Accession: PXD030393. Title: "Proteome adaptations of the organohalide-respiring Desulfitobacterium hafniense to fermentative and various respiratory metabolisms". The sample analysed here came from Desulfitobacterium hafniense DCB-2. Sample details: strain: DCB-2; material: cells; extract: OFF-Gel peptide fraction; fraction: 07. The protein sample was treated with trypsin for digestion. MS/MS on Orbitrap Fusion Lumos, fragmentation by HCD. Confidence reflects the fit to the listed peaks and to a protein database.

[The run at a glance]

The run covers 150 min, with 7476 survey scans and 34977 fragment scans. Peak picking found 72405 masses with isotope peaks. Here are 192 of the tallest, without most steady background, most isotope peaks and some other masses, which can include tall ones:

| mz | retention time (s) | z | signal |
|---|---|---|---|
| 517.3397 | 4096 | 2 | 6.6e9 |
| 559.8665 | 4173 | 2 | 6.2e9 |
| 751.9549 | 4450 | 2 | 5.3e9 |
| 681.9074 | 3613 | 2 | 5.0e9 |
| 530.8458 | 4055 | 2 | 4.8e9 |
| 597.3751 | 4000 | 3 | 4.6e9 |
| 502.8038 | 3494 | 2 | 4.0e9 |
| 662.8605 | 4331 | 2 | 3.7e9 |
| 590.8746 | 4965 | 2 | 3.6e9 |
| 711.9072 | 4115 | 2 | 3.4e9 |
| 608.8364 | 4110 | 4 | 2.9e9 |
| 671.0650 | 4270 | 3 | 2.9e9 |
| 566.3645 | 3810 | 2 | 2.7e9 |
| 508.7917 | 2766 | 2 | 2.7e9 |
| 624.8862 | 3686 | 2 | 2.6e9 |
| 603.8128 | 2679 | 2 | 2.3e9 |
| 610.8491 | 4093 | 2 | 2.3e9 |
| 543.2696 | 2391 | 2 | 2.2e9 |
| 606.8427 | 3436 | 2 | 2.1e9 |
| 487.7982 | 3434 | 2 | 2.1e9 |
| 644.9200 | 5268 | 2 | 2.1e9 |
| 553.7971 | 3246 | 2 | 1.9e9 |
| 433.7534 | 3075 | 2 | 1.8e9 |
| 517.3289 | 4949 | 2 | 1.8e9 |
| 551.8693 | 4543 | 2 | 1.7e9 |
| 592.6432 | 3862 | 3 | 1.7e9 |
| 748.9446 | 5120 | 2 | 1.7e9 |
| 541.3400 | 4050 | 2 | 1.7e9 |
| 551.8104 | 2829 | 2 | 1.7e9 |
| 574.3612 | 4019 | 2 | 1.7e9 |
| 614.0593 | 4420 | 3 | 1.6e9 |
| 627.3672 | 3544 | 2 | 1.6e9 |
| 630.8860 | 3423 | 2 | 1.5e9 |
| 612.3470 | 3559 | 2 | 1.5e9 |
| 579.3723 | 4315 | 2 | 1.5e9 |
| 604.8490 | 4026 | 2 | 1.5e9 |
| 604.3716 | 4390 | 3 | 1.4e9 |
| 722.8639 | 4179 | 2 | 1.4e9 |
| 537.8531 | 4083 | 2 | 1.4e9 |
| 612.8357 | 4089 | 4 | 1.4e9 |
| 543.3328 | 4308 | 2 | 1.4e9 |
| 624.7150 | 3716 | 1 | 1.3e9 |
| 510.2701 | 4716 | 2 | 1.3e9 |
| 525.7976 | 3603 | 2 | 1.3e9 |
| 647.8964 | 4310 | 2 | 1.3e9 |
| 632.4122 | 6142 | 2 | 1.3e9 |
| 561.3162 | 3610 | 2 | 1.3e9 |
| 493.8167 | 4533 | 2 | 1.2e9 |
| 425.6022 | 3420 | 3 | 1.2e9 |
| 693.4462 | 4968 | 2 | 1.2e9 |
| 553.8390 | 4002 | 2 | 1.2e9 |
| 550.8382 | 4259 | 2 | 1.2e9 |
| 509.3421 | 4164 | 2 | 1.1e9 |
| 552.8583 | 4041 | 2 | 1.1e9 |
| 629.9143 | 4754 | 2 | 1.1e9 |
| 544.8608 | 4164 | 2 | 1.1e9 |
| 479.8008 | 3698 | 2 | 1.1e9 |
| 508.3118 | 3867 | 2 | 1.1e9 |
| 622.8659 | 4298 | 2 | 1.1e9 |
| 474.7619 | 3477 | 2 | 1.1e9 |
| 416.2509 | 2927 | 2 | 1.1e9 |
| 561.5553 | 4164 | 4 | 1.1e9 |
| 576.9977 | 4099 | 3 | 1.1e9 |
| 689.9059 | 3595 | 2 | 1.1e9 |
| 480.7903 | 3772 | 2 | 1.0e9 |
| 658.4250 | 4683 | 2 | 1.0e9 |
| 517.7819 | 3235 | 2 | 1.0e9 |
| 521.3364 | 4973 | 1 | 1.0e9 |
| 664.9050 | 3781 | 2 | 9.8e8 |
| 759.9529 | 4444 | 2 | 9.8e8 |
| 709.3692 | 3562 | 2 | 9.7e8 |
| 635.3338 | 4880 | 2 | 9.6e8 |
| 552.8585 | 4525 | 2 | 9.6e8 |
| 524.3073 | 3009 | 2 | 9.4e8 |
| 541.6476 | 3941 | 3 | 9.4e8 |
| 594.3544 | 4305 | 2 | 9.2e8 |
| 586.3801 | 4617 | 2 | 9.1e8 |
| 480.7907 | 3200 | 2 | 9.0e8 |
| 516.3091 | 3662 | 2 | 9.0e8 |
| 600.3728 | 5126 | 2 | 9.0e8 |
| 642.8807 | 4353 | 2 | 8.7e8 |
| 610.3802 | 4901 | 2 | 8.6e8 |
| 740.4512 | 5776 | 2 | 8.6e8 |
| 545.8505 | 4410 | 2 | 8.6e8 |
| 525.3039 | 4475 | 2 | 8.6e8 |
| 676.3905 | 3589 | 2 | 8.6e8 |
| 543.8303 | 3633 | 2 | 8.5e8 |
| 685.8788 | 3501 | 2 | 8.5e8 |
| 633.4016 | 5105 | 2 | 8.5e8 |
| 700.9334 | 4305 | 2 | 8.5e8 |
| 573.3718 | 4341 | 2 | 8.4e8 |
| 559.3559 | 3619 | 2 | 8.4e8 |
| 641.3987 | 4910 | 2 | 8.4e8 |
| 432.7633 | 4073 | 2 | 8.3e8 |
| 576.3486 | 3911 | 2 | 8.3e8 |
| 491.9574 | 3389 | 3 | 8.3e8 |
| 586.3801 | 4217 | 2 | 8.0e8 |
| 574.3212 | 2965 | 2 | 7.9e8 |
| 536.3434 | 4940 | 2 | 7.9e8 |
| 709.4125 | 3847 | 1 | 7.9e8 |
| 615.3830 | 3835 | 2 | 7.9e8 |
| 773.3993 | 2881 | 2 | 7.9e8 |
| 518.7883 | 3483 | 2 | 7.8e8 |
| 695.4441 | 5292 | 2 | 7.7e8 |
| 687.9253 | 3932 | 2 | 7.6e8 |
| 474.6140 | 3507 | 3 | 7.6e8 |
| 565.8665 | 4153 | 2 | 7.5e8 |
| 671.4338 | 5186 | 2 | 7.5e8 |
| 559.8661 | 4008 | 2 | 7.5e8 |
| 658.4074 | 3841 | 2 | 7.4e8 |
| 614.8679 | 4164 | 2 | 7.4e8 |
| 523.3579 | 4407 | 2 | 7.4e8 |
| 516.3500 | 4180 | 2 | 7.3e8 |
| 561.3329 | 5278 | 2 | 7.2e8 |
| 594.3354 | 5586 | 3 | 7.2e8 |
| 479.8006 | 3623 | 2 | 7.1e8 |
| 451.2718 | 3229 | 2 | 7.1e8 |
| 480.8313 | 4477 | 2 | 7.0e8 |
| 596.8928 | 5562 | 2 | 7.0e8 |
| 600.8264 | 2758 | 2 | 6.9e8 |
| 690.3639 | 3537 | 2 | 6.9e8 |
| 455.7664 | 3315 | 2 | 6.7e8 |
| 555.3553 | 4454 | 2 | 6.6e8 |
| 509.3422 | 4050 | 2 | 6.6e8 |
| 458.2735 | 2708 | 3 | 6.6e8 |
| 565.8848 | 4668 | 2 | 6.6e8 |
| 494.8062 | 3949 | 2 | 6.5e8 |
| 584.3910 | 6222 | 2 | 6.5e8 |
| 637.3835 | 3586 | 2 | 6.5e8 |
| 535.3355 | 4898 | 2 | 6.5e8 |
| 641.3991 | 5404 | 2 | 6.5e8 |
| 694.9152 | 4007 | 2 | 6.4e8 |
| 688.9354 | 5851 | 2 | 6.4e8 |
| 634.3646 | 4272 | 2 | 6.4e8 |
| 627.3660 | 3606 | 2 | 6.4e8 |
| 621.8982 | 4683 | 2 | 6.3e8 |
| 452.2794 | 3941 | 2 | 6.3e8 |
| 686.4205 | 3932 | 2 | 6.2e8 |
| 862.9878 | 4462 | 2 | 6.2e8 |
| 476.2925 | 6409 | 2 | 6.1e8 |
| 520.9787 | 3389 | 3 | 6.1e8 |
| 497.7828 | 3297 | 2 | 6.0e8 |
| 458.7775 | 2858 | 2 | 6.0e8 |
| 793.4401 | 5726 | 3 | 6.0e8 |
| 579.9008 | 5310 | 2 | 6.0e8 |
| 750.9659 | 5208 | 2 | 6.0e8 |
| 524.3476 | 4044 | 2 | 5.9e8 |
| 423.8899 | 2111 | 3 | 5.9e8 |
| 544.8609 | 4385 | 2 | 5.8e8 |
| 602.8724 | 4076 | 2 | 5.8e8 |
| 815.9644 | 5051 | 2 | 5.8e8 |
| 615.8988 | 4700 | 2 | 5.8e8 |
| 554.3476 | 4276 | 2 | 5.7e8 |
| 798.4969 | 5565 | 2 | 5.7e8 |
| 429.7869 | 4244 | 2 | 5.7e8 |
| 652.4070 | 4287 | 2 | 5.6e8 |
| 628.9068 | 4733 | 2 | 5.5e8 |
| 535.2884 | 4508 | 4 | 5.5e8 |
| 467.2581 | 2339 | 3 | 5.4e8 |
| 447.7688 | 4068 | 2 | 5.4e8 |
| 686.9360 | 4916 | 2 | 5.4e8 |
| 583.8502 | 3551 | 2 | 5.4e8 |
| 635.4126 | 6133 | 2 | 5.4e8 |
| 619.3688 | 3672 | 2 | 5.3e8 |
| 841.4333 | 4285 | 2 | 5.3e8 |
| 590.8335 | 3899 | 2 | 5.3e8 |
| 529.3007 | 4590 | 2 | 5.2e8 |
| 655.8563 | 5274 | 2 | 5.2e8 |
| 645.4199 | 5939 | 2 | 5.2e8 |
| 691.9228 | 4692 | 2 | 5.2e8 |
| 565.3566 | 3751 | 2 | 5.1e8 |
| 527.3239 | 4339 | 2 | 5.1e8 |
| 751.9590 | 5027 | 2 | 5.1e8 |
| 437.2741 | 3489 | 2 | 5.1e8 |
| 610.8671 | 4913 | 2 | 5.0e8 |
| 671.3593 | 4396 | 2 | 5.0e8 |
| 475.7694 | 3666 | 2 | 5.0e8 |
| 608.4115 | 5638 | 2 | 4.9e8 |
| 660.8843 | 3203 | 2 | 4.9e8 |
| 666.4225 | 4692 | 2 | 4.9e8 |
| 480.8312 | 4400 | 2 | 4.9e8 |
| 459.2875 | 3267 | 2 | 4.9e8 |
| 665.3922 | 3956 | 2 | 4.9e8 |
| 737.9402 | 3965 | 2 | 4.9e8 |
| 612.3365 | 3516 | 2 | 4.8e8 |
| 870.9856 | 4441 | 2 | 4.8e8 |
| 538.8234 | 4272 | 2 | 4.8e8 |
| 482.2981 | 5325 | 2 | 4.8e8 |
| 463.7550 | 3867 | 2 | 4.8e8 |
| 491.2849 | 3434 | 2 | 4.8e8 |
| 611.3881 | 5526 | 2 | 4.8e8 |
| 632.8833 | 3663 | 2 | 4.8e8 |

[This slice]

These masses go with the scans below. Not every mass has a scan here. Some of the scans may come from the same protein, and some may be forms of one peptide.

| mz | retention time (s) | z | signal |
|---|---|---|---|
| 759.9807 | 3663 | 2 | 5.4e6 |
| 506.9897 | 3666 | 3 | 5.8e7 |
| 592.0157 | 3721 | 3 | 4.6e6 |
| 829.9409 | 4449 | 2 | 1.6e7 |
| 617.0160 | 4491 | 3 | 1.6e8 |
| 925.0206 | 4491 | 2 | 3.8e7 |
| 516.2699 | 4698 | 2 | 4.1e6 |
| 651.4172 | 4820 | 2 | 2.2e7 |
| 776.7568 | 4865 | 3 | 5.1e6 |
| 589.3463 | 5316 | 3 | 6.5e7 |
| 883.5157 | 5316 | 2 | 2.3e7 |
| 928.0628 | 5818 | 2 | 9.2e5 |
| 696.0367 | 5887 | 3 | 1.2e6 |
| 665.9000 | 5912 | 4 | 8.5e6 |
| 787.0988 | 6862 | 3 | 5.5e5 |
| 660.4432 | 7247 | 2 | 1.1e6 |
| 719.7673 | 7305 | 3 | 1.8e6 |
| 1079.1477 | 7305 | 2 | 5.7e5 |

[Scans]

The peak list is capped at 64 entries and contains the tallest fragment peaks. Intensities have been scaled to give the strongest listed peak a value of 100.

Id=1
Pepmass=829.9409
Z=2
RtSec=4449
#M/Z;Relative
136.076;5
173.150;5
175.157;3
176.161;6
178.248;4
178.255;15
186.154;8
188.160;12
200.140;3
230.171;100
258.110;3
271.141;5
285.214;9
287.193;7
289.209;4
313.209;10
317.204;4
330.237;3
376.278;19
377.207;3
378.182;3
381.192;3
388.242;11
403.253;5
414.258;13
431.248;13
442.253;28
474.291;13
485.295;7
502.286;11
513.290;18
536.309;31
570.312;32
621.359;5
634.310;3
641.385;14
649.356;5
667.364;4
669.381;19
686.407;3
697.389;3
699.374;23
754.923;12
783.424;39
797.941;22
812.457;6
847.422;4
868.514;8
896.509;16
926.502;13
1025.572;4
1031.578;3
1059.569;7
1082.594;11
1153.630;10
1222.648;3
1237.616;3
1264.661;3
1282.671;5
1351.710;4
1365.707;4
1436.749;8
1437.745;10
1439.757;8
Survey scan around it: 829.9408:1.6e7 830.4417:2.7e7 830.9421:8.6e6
Top candidate: (tmt)-M(ox)EAGVNLYC(cam)K(tmt) (0.99)
Source protein: Chaperone protein HtpG (htpG, Q24VT7)
Annotated peaks: Y immonium 136.076 | whole tag 230.171 | internal EAG 258.110 | internal GVN 271.141 | y1 376.278 | b1 377.207 | b2-64 442.253 | y6^2 513.290 | y2 536.309 | b4-64 570.312 | b4 634.310 | b5-64 669.381 | y3 699.374 | b6-64 783.424 | precursor-64^2 797.941 | y4 812.457 | b6 847.422 | b7-64 896.509 | y5 926.502 | y6 1025.572 | b8-64 1059.569 | y7 1082.594 | y8 1153.630 | y9-18 1264.661 | y9 1282.671

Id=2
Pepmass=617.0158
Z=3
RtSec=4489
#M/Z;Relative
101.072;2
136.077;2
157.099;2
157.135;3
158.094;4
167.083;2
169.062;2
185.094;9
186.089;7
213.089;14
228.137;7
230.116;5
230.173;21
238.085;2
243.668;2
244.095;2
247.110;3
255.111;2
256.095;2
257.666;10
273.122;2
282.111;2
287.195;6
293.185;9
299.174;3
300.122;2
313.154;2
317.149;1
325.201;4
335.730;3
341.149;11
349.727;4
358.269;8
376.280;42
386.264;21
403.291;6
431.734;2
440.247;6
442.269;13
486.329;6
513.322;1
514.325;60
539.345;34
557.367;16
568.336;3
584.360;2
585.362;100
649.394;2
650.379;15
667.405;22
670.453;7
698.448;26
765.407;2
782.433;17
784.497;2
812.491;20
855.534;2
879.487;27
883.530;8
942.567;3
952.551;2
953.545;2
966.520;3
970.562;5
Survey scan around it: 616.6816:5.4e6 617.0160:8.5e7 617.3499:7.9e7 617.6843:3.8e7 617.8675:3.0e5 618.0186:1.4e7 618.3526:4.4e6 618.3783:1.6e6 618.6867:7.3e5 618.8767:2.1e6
Top candidate: (tmt)-GVQAINASPDQYK(tmt) (0.99)
Source protein: NMT1/THI5 like domain protein (Dhaf_2659, B8FW73)
Annotated peaks: Q immonium 101.072 | Y immonium 136.077 | internal SP-28 157.099 | internal NA-28 158.094 | internal SP-18 167.083 | internal SP 185.094 | internal NA 186.089 | internal PD 213.089 | internal VQ 228.137 | whole tag 230.173 | internal DQ 244.095 | internal NAS-18 255.111 | internal NAS 273.122 | internal SPD-18 282.111 | b1 287.195 | internal VQA 299.174 | internal SPD 300.122 | internal PDQ 341.149 | a2 358.269 | y1 376.280 | b2 386.264 | y5-17^2 431.734 | y5^2 440.247 | a3 486.329 | b3 514.325 | y2 539.345 | a4 557.367 | b4-17 568.336 | b4 585.362 | y3-18 649.394 | y3-17 650.379 | y3 667.405 | a5 670.453 | b5 698.448 | y4-17 765.407 | y4 782.433 | a6 784.497 | b6 812.491 | a7 855.534 | y5 879.487 | b7 883.530 | a8 942.567 | b8-18 952.551 | y6 966.520 | b8 970.562

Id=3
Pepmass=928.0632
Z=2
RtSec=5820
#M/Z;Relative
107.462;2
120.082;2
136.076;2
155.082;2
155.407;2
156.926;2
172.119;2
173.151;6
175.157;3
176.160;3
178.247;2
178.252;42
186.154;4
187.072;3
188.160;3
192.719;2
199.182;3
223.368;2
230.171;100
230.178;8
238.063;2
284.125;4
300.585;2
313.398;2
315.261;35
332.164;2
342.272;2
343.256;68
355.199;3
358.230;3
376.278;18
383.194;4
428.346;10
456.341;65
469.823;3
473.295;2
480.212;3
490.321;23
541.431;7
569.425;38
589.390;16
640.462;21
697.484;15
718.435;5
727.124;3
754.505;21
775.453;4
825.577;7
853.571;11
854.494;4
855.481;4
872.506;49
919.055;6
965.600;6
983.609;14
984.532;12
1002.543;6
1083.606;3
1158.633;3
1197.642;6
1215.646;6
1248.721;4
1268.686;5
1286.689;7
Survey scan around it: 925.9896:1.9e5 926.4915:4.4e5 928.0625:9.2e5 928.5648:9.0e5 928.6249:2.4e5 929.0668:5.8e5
Top candidate: unassigned

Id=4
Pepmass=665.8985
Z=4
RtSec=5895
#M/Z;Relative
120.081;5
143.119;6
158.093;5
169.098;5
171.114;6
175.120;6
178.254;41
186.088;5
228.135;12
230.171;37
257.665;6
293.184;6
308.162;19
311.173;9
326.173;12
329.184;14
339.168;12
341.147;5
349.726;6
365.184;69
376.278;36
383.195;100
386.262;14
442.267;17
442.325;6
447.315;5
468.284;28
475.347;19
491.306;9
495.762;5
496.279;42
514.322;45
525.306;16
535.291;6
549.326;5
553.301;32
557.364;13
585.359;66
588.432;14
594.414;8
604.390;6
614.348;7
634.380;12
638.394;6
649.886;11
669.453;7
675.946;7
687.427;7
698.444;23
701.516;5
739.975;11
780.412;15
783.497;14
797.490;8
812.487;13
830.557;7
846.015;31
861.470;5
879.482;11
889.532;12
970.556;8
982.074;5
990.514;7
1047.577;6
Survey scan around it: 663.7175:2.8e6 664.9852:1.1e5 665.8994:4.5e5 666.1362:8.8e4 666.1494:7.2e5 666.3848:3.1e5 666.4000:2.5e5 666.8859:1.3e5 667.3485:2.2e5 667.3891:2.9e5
Against scan 2, this peptide measures about 811.54 Da heavier. Shared peaks include that scan's b2, b3, b4, b5, b6, b8 and y1. Shifted by that mass, divided by the ion's charge: that scan's y5^2 to 846.015 (y10^2 here).
Top candidate: (tmt)-GVQAINASPDQYK(tmt)ELLVK(tmt) (0.99)
Source protein: NMT1/THI5 like domain protein (Dhaf_2659, B8FW73)
Annotated peaks: whole tag 230.171 | internal PDQ 341.147 | y1 376.278 | b2 386.262 | y2 475.347 | b3 514.322 | a4 557.364 | b4 585.359 | y3 588.432 | y6^2 594.414 | y7^2 675.946 | b5 698.444 | y4 701.516 | y8^2 739.975 | y9^2 797.490 | b6 812.487 | y5 830.557 | y10^2 846.015 | internal PDQYK(tmt) 861.470 | y11^2 889.532 | b8 970.556 | y13^2 982.074 | internal PDQYK(tmt)E 990.514

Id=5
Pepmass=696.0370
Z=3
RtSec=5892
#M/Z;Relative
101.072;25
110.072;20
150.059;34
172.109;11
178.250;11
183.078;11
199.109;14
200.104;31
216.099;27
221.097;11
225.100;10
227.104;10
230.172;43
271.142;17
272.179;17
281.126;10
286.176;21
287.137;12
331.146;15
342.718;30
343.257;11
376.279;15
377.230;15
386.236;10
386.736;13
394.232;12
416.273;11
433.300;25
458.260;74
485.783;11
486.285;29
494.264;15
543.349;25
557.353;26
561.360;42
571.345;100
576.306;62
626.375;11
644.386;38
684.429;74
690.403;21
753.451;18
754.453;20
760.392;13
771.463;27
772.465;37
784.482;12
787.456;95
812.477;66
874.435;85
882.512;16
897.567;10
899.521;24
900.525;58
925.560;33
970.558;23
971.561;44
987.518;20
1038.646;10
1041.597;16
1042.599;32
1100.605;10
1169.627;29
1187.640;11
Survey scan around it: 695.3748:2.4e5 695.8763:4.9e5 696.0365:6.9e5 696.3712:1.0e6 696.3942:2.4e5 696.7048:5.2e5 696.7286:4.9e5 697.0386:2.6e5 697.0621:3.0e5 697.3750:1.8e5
Top candidate: (tmt)-LVDSPAIILSH(ox)YGTHSM (0.20) / (tmt)-LVDSPAIILSHYGTH(ox)SM (0.20) / another sequence or form (0.60)
Too few site-determining ions to place the modification firmly.
Source protein: Chaperone protein HtpG (htpG, Q24VT7), if the peptide is right
Annotated peaks (best match): H immonium 110.072 | y1 150.059 | whole tag 230.172 | b1 343.257 | b3 557.353 | b4-18 626.375 | b4 644.386 | a6 784.482 | b6 812.477 | a7 897.567 | b7 925.560 | b8 1038.646

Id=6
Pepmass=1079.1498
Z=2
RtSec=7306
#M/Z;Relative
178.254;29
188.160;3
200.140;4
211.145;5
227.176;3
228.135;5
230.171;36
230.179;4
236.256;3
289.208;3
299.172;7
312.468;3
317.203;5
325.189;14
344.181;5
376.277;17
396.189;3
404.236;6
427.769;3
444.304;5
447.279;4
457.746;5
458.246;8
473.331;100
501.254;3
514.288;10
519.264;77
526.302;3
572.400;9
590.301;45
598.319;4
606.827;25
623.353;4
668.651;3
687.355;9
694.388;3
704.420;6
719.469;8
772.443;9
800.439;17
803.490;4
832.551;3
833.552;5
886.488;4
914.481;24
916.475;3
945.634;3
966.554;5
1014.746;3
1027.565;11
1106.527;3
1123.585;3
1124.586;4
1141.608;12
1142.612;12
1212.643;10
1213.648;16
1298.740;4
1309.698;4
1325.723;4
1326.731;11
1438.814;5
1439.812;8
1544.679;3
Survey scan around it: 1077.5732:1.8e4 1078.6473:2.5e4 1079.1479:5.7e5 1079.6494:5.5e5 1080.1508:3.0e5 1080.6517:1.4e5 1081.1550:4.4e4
Top candidate: (tmt)-SSDAPINLNALLFVPK(tmt) (0.99)
Source protein: Chaperone protein HtpG (htpG, Q24VT7)
Annotated peaks: internal IN-28 200.140 | internal PI 211.145 | internal LL 227.176 | internal IN 228.135 | whole tag 230.171 | a1 289.208 | internal LNA 299.172 | b1 317.203 | internal PIN 325.189 | y1 376.277 | b2 404.236 | y2 473.331 | b3-18 501.254 | b3 519.264 | y3 572.400 | b4 590.301 | internal PINLNA 623.353 | b5 687.355 | y4 719.469 | a6 772.443 | b6 800.439 | y5 832.551 | a7 886.488 | b7 914.481 | y6 945.634 | b8 1027.565 | b9-17 1124.586 | b9 1141.608 | b9 M+1 1142.612 | b10 1212.643 | b11 1325.723 | b12 1438.814

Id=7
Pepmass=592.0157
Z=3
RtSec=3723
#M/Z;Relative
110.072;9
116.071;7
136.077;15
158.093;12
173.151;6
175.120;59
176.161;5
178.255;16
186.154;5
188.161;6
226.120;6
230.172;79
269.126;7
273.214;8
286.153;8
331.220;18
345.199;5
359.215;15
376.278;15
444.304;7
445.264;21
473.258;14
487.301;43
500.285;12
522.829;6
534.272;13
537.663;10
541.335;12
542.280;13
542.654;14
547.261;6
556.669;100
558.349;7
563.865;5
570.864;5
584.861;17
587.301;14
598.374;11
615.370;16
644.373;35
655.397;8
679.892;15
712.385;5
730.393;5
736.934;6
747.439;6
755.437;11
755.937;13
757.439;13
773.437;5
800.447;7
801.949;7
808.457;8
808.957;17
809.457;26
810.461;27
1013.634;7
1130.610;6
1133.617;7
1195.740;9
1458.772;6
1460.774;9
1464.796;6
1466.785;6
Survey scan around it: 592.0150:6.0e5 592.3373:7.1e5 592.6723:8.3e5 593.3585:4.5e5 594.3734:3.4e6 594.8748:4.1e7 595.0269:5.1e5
Top candidate: (tmt)-TLNEK(tmt)QDALQR (0.99)
Source protein: NMT1/THI5 like domain protein (Dhaf_2659, B8FW73)
Annotated peaks: y1-17 158.093 | y1 175.120 | whole tag 230.172 | y2-17 286.153 | b1 331.220 | b2 444.304 | y4 487.301 | b5^2 522.829 | b3 558.349 | internal EK(tmt)Q 615.370 | b7^2 644.373 | b8^2 679.892 | y6 730.393

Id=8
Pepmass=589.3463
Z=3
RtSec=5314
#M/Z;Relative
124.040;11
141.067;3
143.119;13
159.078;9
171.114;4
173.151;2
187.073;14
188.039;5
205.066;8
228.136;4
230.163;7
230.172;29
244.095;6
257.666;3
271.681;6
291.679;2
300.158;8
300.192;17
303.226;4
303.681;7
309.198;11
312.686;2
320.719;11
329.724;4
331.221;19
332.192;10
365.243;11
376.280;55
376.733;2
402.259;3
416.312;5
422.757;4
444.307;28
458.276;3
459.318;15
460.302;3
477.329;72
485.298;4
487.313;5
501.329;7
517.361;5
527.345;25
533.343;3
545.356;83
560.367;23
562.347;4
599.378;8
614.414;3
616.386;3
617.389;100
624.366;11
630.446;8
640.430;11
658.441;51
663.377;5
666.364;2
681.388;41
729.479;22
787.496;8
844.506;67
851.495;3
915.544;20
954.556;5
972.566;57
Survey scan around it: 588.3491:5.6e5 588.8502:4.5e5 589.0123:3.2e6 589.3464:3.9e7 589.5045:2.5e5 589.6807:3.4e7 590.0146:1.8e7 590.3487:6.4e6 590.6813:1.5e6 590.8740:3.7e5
Top candidate: (tmt)-TLTIADAGIGM(ox)TK(tmt) (0.99)
Source protein: Chaperone protein HtpG (htpG, Q24VT7)
Annotated peaks: internal GI-28 143.119 | internal AD-28 159.078 | internal GI 171.114 | internal AD 187.073 | internal GM(ox) 205.066 | internal GIG 228.136 | y2-18^2 230.163 | whole tag 230.172 | internal DAG 244.095 | internal IAD 300.158 | a1 303.226 | y3-18^2 303.681 | y3^2 312.686 | b1 331.221 | y4-18^2 332.192 | y1 376.280 | a2 416.312 | b2 444.307 | y2-18 459.318 | y2-17 460.302 | y2 477.329 | a3 517.361 | b3-18 527.345 | b3 545.356 | y3-64 560.367 | y4-64 617.389 | y3 624.366 | a4 630.446 | b4-18 640.430 | b4 658.441 | y4-18 663.377 | y4 681.388 | b5 729.479 | y6-64 787.496 | b6 844.506 | y6 851.495 | b7 915.544 | b8-18 954.556 | b8 972.566

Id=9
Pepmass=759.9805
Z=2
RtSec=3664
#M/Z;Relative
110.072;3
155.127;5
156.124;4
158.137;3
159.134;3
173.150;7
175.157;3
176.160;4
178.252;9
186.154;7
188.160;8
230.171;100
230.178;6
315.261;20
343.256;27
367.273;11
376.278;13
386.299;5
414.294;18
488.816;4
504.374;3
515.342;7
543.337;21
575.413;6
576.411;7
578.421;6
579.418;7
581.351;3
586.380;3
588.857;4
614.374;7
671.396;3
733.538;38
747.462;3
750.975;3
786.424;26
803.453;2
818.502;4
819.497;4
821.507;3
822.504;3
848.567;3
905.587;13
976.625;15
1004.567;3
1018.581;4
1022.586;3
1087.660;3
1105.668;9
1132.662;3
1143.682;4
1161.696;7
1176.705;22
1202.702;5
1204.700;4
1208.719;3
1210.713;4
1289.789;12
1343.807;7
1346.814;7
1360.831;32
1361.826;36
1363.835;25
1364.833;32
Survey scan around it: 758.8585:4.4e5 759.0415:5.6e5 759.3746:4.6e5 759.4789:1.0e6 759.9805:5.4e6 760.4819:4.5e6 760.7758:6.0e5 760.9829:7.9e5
Top candidate: (tmt)-LAEAGDK(tmt)K(tmt) (0.99)
Source protein: Chaperone protein HtpG (htpG, Q24VT7)
Annotated peaks: whole tag 230.171 | a1 315.261 | b1 343.256 | y1 376.278 | a2 386.299 | b2 414.294 | y5^2 488.816 | a3 515.342 | b3 543.337 | a4 586.380 | y7^2 588.857 | b4 614.374 | b5 671.396 | y2 733.538 | precursor-18^2 750.975 | b6 786.424 | y3 848.567 | y4 905.587 | y5 976.625 | y6-18 1087.660 | y6 1105.668 | b7 1143.682 | y7 1176.705

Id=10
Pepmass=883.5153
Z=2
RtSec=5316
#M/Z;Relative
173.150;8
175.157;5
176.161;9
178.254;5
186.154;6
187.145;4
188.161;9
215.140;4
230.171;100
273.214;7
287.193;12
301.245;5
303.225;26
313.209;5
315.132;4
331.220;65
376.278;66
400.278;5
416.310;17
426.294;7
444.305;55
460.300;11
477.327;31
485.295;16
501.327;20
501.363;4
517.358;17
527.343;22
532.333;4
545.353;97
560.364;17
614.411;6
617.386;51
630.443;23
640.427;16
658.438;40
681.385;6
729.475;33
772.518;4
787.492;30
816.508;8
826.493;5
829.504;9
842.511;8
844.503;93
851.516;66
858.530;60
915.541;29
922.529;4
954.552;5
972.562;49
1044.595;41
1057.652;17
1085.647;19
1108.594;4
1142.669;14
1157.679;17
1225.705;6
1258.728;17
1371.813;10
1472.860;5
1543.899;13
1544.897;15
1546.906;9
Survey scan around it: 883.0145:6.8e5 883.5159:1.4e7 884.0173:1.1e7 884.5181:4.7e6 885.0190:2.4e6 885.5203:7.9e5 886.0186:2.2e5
The same neutral mass as scan 8, at another charge and at about the same time. Shared peaks include that scan's b4, b5, b6, b7, b8, y1, y2 and y4.
Top candidate: (tmt)-TLTIADAGIGM(ox)TK(tmt) (0.99)
Source protein: Chaperone protein HtpG (htpG, Q24VT7)
Annotated peaks: internal LT-28 187.145 | internal LT 215.140 | whole tag 230.171 | a1 303.225 | internal ADAG 315.132 | b1 331.220 | y1 376.278 | a2 416.310 | b2-18 426.294 | b2 444.305 | y2-17 460.300 | y2 477.327 | a3 517.358 | b3-18 527.343 | b3 545.353 | y3-64 560.364 | y4-64 617.386 | a4 630.443 | b4-18 640.427 | b4 658.438 | y4 681.385 | b5 729.475 | y6-64 787.492 | a6 816.508 | b6-18 826.493 | b6 844.503 | precursor-64^2 851.516 | y7-64 858.530 | b7 915.541 | y7 922.529 | b8-18 954.552 | b8 972.562 | y9-64 1044.595 | a9 1057.652 | b9 1085.647 | y9 1108.594 | b10 1142.669 | y10-64 1157.679 | b11-64 1225.705 | y11-64 1258.728 | y12-64 1371.813

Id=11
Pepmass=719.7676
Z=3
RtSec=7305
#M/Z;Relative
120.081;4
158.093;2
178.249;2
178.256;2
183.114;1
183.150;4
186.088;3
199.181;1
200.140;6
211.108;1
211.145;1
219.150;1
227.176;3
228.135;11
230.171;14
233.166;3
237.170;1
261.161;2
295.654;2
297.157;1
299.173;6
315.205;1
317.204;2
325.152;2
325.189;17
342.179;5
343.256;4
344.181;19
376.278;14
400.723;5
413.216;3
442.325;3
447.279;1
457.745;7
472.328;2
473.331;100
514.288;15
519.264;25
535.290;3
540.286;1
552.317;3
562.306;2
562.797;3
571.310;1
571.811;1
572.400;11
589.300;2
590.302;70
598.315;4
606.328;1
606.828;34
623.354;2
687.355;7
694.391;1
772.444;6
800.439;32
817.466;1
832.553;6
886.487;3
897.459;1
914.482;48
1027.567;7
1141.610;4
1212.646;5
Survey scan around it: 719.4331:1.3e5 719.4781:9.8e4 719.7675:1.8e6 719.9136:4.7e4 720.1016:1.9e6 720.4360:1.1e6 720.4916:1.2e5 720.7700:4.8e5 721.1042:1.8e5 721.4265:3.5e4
The same neutral mass as scan 6, at another charge and at about the same time. Recurring here: scan 6's b7, b8, b9, b10, y1, y2, y3 and y5.
Top candidate: (tmt)-SSDAPINLNALLFVPK(tmt) (0.99)
Source protein: Chaperone protein HtpG (htpG, Q24VT7)
Annotated peaks: F immonium 120.081 | internal NA-28 158.093 | internal PI-28 183.150 | internal NA 186.088 | internal LL-28 199.181 | internal IN-28 200.140 | internal PI 211.145 | internal LL 227.176 | internal IN 228.135 | whole tag 230.171 | internal LF-28 233.166 | y2^2 237.170 | internal LF 261.161 | internal LNA 299.173 | b1 317.204 | internal PIN 325.189 | internal NLN 342.179 | y1 376.278 | internal NLNA 413.216 | y2 473.331 | b3 519.264 | internal PINLN 552.317 | a4 562.306 | y3 572.400 | b4 590.302 | internal PINLNA 623.354 | b5 687.355 | a6 772.444 | b6 800.439 | y5 832.553 | a7 886.487 | b7-17 897.459 | b7 914.482 | b8 1027.567 | b9 1141.610 | b10 1212.646

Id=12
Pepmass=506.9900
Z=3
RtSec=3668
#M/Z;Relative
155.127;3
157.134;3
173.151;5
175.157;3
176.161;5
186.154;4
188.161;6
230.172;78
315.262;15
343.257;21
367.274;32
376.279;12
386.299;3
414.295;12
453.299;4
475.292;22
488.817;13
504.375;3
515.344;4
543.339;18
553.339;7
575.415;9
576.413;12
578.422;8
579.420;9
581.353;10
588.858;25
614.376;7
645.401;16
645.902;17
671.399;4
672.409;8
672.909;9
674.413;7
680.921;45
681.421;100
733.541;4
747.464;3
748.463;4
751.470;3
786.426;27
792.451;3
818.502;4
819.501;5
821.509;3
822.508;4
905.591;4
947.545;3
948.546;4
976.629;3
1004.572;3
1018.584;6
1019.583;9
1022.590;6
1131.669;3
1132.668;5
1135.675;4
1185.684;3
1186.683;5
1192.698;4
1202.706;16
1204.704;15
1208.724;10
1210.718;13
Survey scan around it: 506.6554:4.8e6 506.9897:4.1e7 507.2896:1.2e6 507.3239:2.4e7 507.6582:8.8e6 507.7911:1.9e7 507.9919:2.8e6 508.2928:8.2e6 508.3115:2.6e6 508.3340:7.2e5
Same neutral mass as scan 9, in a different charge state and at about the same time. The peaks in common include scan 9's b5, b6, y1, y2, y4, y5, y5^2 and y7^2.
Top candidate: (tmt)-LAEAGDK(tmt)K(tmt) (0.99)
Source protein: Chaperone protein HtpG (htpG, Q24VT7)
Annotated peaks: whole tag 230.172 | a1 315.262 | b1 343.257 | y2^2 367.274 | y1 376.279 | a2 386.299 | b2 414.295 | y4^2 453.299 | y5^2 488.817 | a3 515.344 | b3 543.339 | y6^2 553.339 | y7^2 588.858 | b4 614.376 | b5 671.399 | y2 733.541 | b6 786.426 | y4 905.591 | y5 976.629

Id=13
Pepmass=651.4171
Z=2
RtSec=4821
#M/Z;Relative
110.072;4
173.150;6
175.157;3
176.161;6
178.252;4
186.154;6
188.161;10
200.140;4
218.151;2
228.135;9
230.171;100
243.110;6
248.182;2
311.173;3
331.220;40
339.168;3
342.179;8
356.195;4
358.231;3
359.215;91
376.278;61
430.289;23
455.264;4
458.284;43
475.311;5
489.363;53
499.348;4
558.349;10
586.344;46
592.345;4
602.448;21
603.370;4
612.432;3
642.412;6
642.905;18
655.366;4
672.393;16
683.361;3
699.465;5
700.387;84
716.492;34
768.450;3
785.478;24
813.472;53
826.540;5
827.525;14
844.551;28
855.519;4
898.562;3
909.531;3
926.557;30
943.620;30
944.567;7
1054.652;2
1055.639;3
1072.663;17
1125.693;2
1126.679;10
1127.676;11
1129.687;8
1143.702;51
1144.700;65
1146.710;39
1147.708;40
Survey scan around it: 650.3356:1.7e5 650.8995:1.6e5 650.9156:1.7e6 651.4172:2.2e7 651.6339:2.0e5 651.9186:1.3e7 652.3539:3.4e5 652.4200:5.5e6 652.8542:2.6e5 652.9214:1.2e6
Top candidate: (tmt)-EVQNILK(tmt) (0.99)
Source protein: PhoH-like protein (Dhaf_4280, B8FUL5)
Annotated peaks: internal VQ-28 200.140 | internal VQ 228.135 | whole tag 230.171 | internal QN 243.110 | a1 331.220 | internal VQN 342.179 | internal QNI 356.195 | b1 359.215 | y1 376.278 | a2 430.289 | internal VQNI 455.264 | b2 458.284 | y2 489.363 | a3 558.349 | b3 586.344 | y3 602.448 | precursor-18^2 642.412 | precursor-17^2 642.905 | a4 672.393 | b4-17 683.361 | y4-17 699.465 | b4 700.387 | y4 716.492 | a5 785.478 | b5 813.472 | y5-17 827.525 | y5 844.551 | a6 898.562 | b6-17 909.531 | b6 926.557 | y6 943.620

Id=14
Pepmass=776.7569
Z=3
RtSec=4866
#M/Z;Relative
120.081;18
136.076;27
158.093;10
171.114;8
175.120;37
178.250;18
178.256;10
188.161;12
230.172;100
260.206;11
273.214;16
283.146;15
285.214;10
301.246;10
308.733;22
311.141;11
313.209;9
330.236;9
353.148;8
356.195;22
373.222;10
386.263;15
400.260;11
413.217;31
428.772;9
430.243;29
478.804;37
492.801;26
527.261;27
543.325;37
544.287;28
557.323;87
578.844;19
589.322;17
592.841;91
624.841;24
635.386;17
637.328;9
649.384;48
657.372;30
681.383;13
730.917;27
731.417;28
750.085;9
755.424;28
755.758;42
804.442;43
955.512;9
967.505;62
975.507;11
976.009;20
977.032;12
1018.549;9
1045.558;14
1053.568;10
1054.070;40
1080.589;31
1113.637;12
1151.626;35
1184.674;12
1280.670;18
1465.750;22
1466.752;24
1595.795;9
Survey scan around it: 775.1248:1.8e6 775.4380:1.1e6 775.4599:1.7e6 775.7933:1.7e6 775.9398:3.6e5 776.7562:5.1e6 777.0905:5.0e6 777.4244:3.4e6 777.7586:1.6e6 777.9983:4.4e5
Top candidate: (tmt)-M(ox)K(tmt)EGQEAIYFINGPTR (0.99)
Source protein: Chaperone protein HtpG (htpG, Q24VT7)
Annotated peaks: F immonium 120.081 | Y immonium 136.076 | y1-17 158.093 | y1 175.120 | whole tag 230.172 | y3-17 356.195 | y3 373.222 | y4-17 413.217 | y4 430.243 | y5-17 527.261 | y5 544.287 | b6^2 589.322 | b7^2 624.841 | y6 657.372 | b8^2 681.383 | precursor-64^3 755.424 | precursor-64^3 M+1 755.758 | y7 804.442 | y8 967.505 | y9 1080.589 | b6-64 1113.637 | y10 1151.626 | b7-64 1184.674 | y11 1280.670 | y13 1465.750 | y13 M+1 1466.752

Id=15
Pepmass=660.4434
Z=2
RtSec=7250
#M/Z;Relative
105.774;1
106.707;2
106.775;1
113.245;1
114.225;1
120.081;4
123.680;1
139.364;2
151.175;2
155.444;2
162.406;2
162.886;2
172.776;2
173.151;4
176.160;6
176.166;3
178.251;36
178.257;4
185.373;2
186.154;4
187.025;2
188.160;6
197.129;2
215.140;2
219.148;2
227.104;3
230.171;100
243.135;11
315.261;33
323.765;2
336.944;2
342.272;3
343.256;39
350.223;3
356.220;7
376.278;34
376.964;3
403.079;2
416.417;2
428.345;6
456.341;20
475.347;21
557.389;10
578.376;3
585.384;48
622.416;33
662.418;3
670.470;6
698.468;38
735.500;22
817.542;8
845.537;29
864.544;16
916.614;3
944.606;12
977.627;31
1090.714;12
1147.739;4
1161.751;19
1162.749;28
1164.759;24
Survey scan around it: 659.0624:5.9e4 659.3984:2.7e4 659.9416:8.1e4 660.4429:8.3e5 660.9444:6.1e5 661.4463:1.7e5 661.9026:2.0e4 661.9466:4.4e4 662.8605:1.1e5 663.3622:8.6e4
Top candidate: (tmt)-ILELFVK(tmt) (0.99)
Source protein: Ferric uptake regulator, Fur family (Dhaf_0045, B8FY09)
Annotated peaks: F immonium 120.081 | internal LE-28 215.140 | whole tag 230.171 | internal LE 243.135 | a1 315.261 | b1 343.256 | internal LEL 356.220 | y1 376.278 | a2 428.345 | b2 456.341 | y2 475.347 | a3 557.389 | b3 585.384 | y3 622.416 | a4 670.470 | b4 698.468 | y4 735.500 | a5 817.542 | b5 845.537 | y5 864.544 | a6 916.614 | b6 944.606 | y6 977.627

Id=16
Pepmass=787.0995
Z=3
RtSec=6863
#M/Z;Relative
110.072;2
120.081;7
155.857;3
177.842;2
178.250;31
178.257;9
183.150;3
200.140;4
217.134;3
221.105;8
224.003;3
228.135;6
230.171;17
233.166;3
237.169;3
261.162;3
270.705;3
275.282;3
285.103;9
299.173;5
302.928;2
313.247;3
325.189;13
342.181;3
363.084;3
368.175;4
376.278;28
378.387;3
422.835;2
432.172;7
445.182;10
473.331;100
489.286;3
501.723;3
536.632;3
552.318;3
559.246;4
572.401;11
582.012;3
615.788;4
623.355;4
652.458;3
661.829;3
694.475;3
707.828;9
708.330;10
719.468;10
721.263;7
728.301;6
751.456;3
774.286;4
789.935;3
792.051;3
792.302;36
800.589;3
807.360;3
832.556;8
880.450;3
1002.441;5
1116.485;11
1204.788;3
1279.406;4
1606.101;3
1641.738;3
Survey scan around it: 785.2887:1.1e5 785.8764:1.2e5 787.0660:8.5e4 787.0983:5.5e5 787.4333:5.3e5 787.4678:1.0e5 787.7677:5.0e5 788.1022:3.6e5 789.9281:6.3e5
Compared with scan 6, this peptide measures about 201.99 Da heavier. Shared peaks include scan 6's y1, y2, y3, y4 and y5. Moved by the same mass: that scan's b3 to 721.263 (b6 here), b4 to 792.302 (b7 here), b6 to 1002.441 (b9 here), b7 to 1116.485 (b10 here).
Top candidate: M(ox)HFSSDAPINLNALLFVPK(tmt) (0.90) / MH(ox)FSSDAPINLNALLFVPK(tmt) (0.10)
Too few site-determining ions to place the modification firmly.
Source protein: Chaperone protein HtpG (htpG, Q24VT7)
Annotated peaks (best match): H immonium 110.072 | F immonium 120.081 | internal IN-28 200.140 | b2-64 221.105 | internal IN 228.135 | whole tag 230.171 | internal LF-28 233.166 | y2^2 237.169 | internal LF 261.162 | b2 285.103 | internal LNA 299.173 | internal PIN 325.189 | internal NLN 342.181 | b3-64 368.175 | y1 376.278 | b3 432.172 | b8^2 445.182 | y2 473.331 | b9^2 501.723 | internal PINLN 552.318 | y3 572.401 | internal PINLNA 623.355 | b13^2 707.828 | b13^2 M+1 708.330 | y4 719.468 | b6 721.263 | b7-64 728.301 | b7-18 774.286 | b7 792.302 | y5 832.556 | b9 1002.441 | b10 1116.485

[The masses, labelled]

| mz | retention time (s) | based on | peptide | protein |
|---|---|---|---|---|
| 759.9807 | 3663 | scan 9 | (tmt)-LAEAGDK(tmt)K(tmt) | htpG |
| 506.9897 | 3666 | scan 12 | (tmt)-LAEAGDK(tmt)K(tmt) | htpG |
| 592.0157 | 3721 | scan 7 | (tmt)-TLNEK(tmt)QDALQR | NMT1/THI5 like domain protein (B8FW73) |
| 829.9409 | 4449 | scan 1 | (tmt)-M(ox)EAGVNLYC(cam)K(tmt) | htpG |
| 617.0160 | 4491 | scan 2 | (tmt)-GVQAINASPDQYK(tmt) | NMT1/THI5 like domain protein (B8FW73) |
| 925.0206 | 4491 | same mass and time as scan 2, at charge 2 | (tmt)-GVQAINASPDQYK(tmt) | NMT1/THI5 like domain protein (B8FW73) |
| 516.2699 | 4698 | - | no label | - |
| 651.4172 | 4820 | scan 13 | (tmt)-EVQNILK(tmt) | PhoH-like protein (B8FUL5) |
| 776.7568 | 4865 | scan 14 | (tmt)-M(ox)K(tmt)EGQEAIYFINGPTR | htpG |
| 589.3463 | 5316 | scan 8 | (tmt)-TLTIADAGIGM(ox)TK(tmt) | htpG |
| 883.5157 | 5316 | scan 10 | (tmt)-TLTIADAGIGM(ox)TK(tmt) | htpG |
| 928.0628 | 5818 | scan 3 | no label | - |
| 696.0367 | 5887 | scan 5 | (tmt)-LVDSPAIILSH(ox)YGTHSM (only a guess) | htpG, if the peptide is right |
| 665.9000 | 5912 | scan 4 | (tmt)-GVQAINASPDQYK(tmt)ELLVK(tmt) | NMT1/THI5 like domain protein (B8FW73) |
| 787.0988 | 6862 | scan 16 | M(ox)HFSSDAPINLNALLFVPK(tmt) (site uncertain) | htpG |
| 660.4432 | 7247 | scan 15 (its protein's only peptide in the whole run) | (tmt)-ILELFVK(tmt) | Ferric uptake regulator, Fur family (B8FY09) (rests on one peptide) |
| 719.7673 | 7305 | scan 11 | (tmt)-SSDAPINLNALLFVPK(tmt) | htpG |
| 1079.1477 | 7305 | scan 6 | (tmt)-SSDAPINLNALLFVPK(tmt) | htpG |

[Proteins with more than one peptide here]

- Scans 1, 6, 8, 9, 10, 11, 12, 14 and 16: 6 peptides of Chaperone protein HtpG (htpG, Q24VT7). These scans cover residues 75-87, 109-116, 252-270, 281-290 and 410-425 of its 614 residues. Scan 5 may belong here too.
- Scans 2, 4 and 7: 3 peptides of NMT1/THI5 like domain protein (Dhaf_2659, B8FW73). These scans cover residues 233-243 and 251-268 of its 324 residues.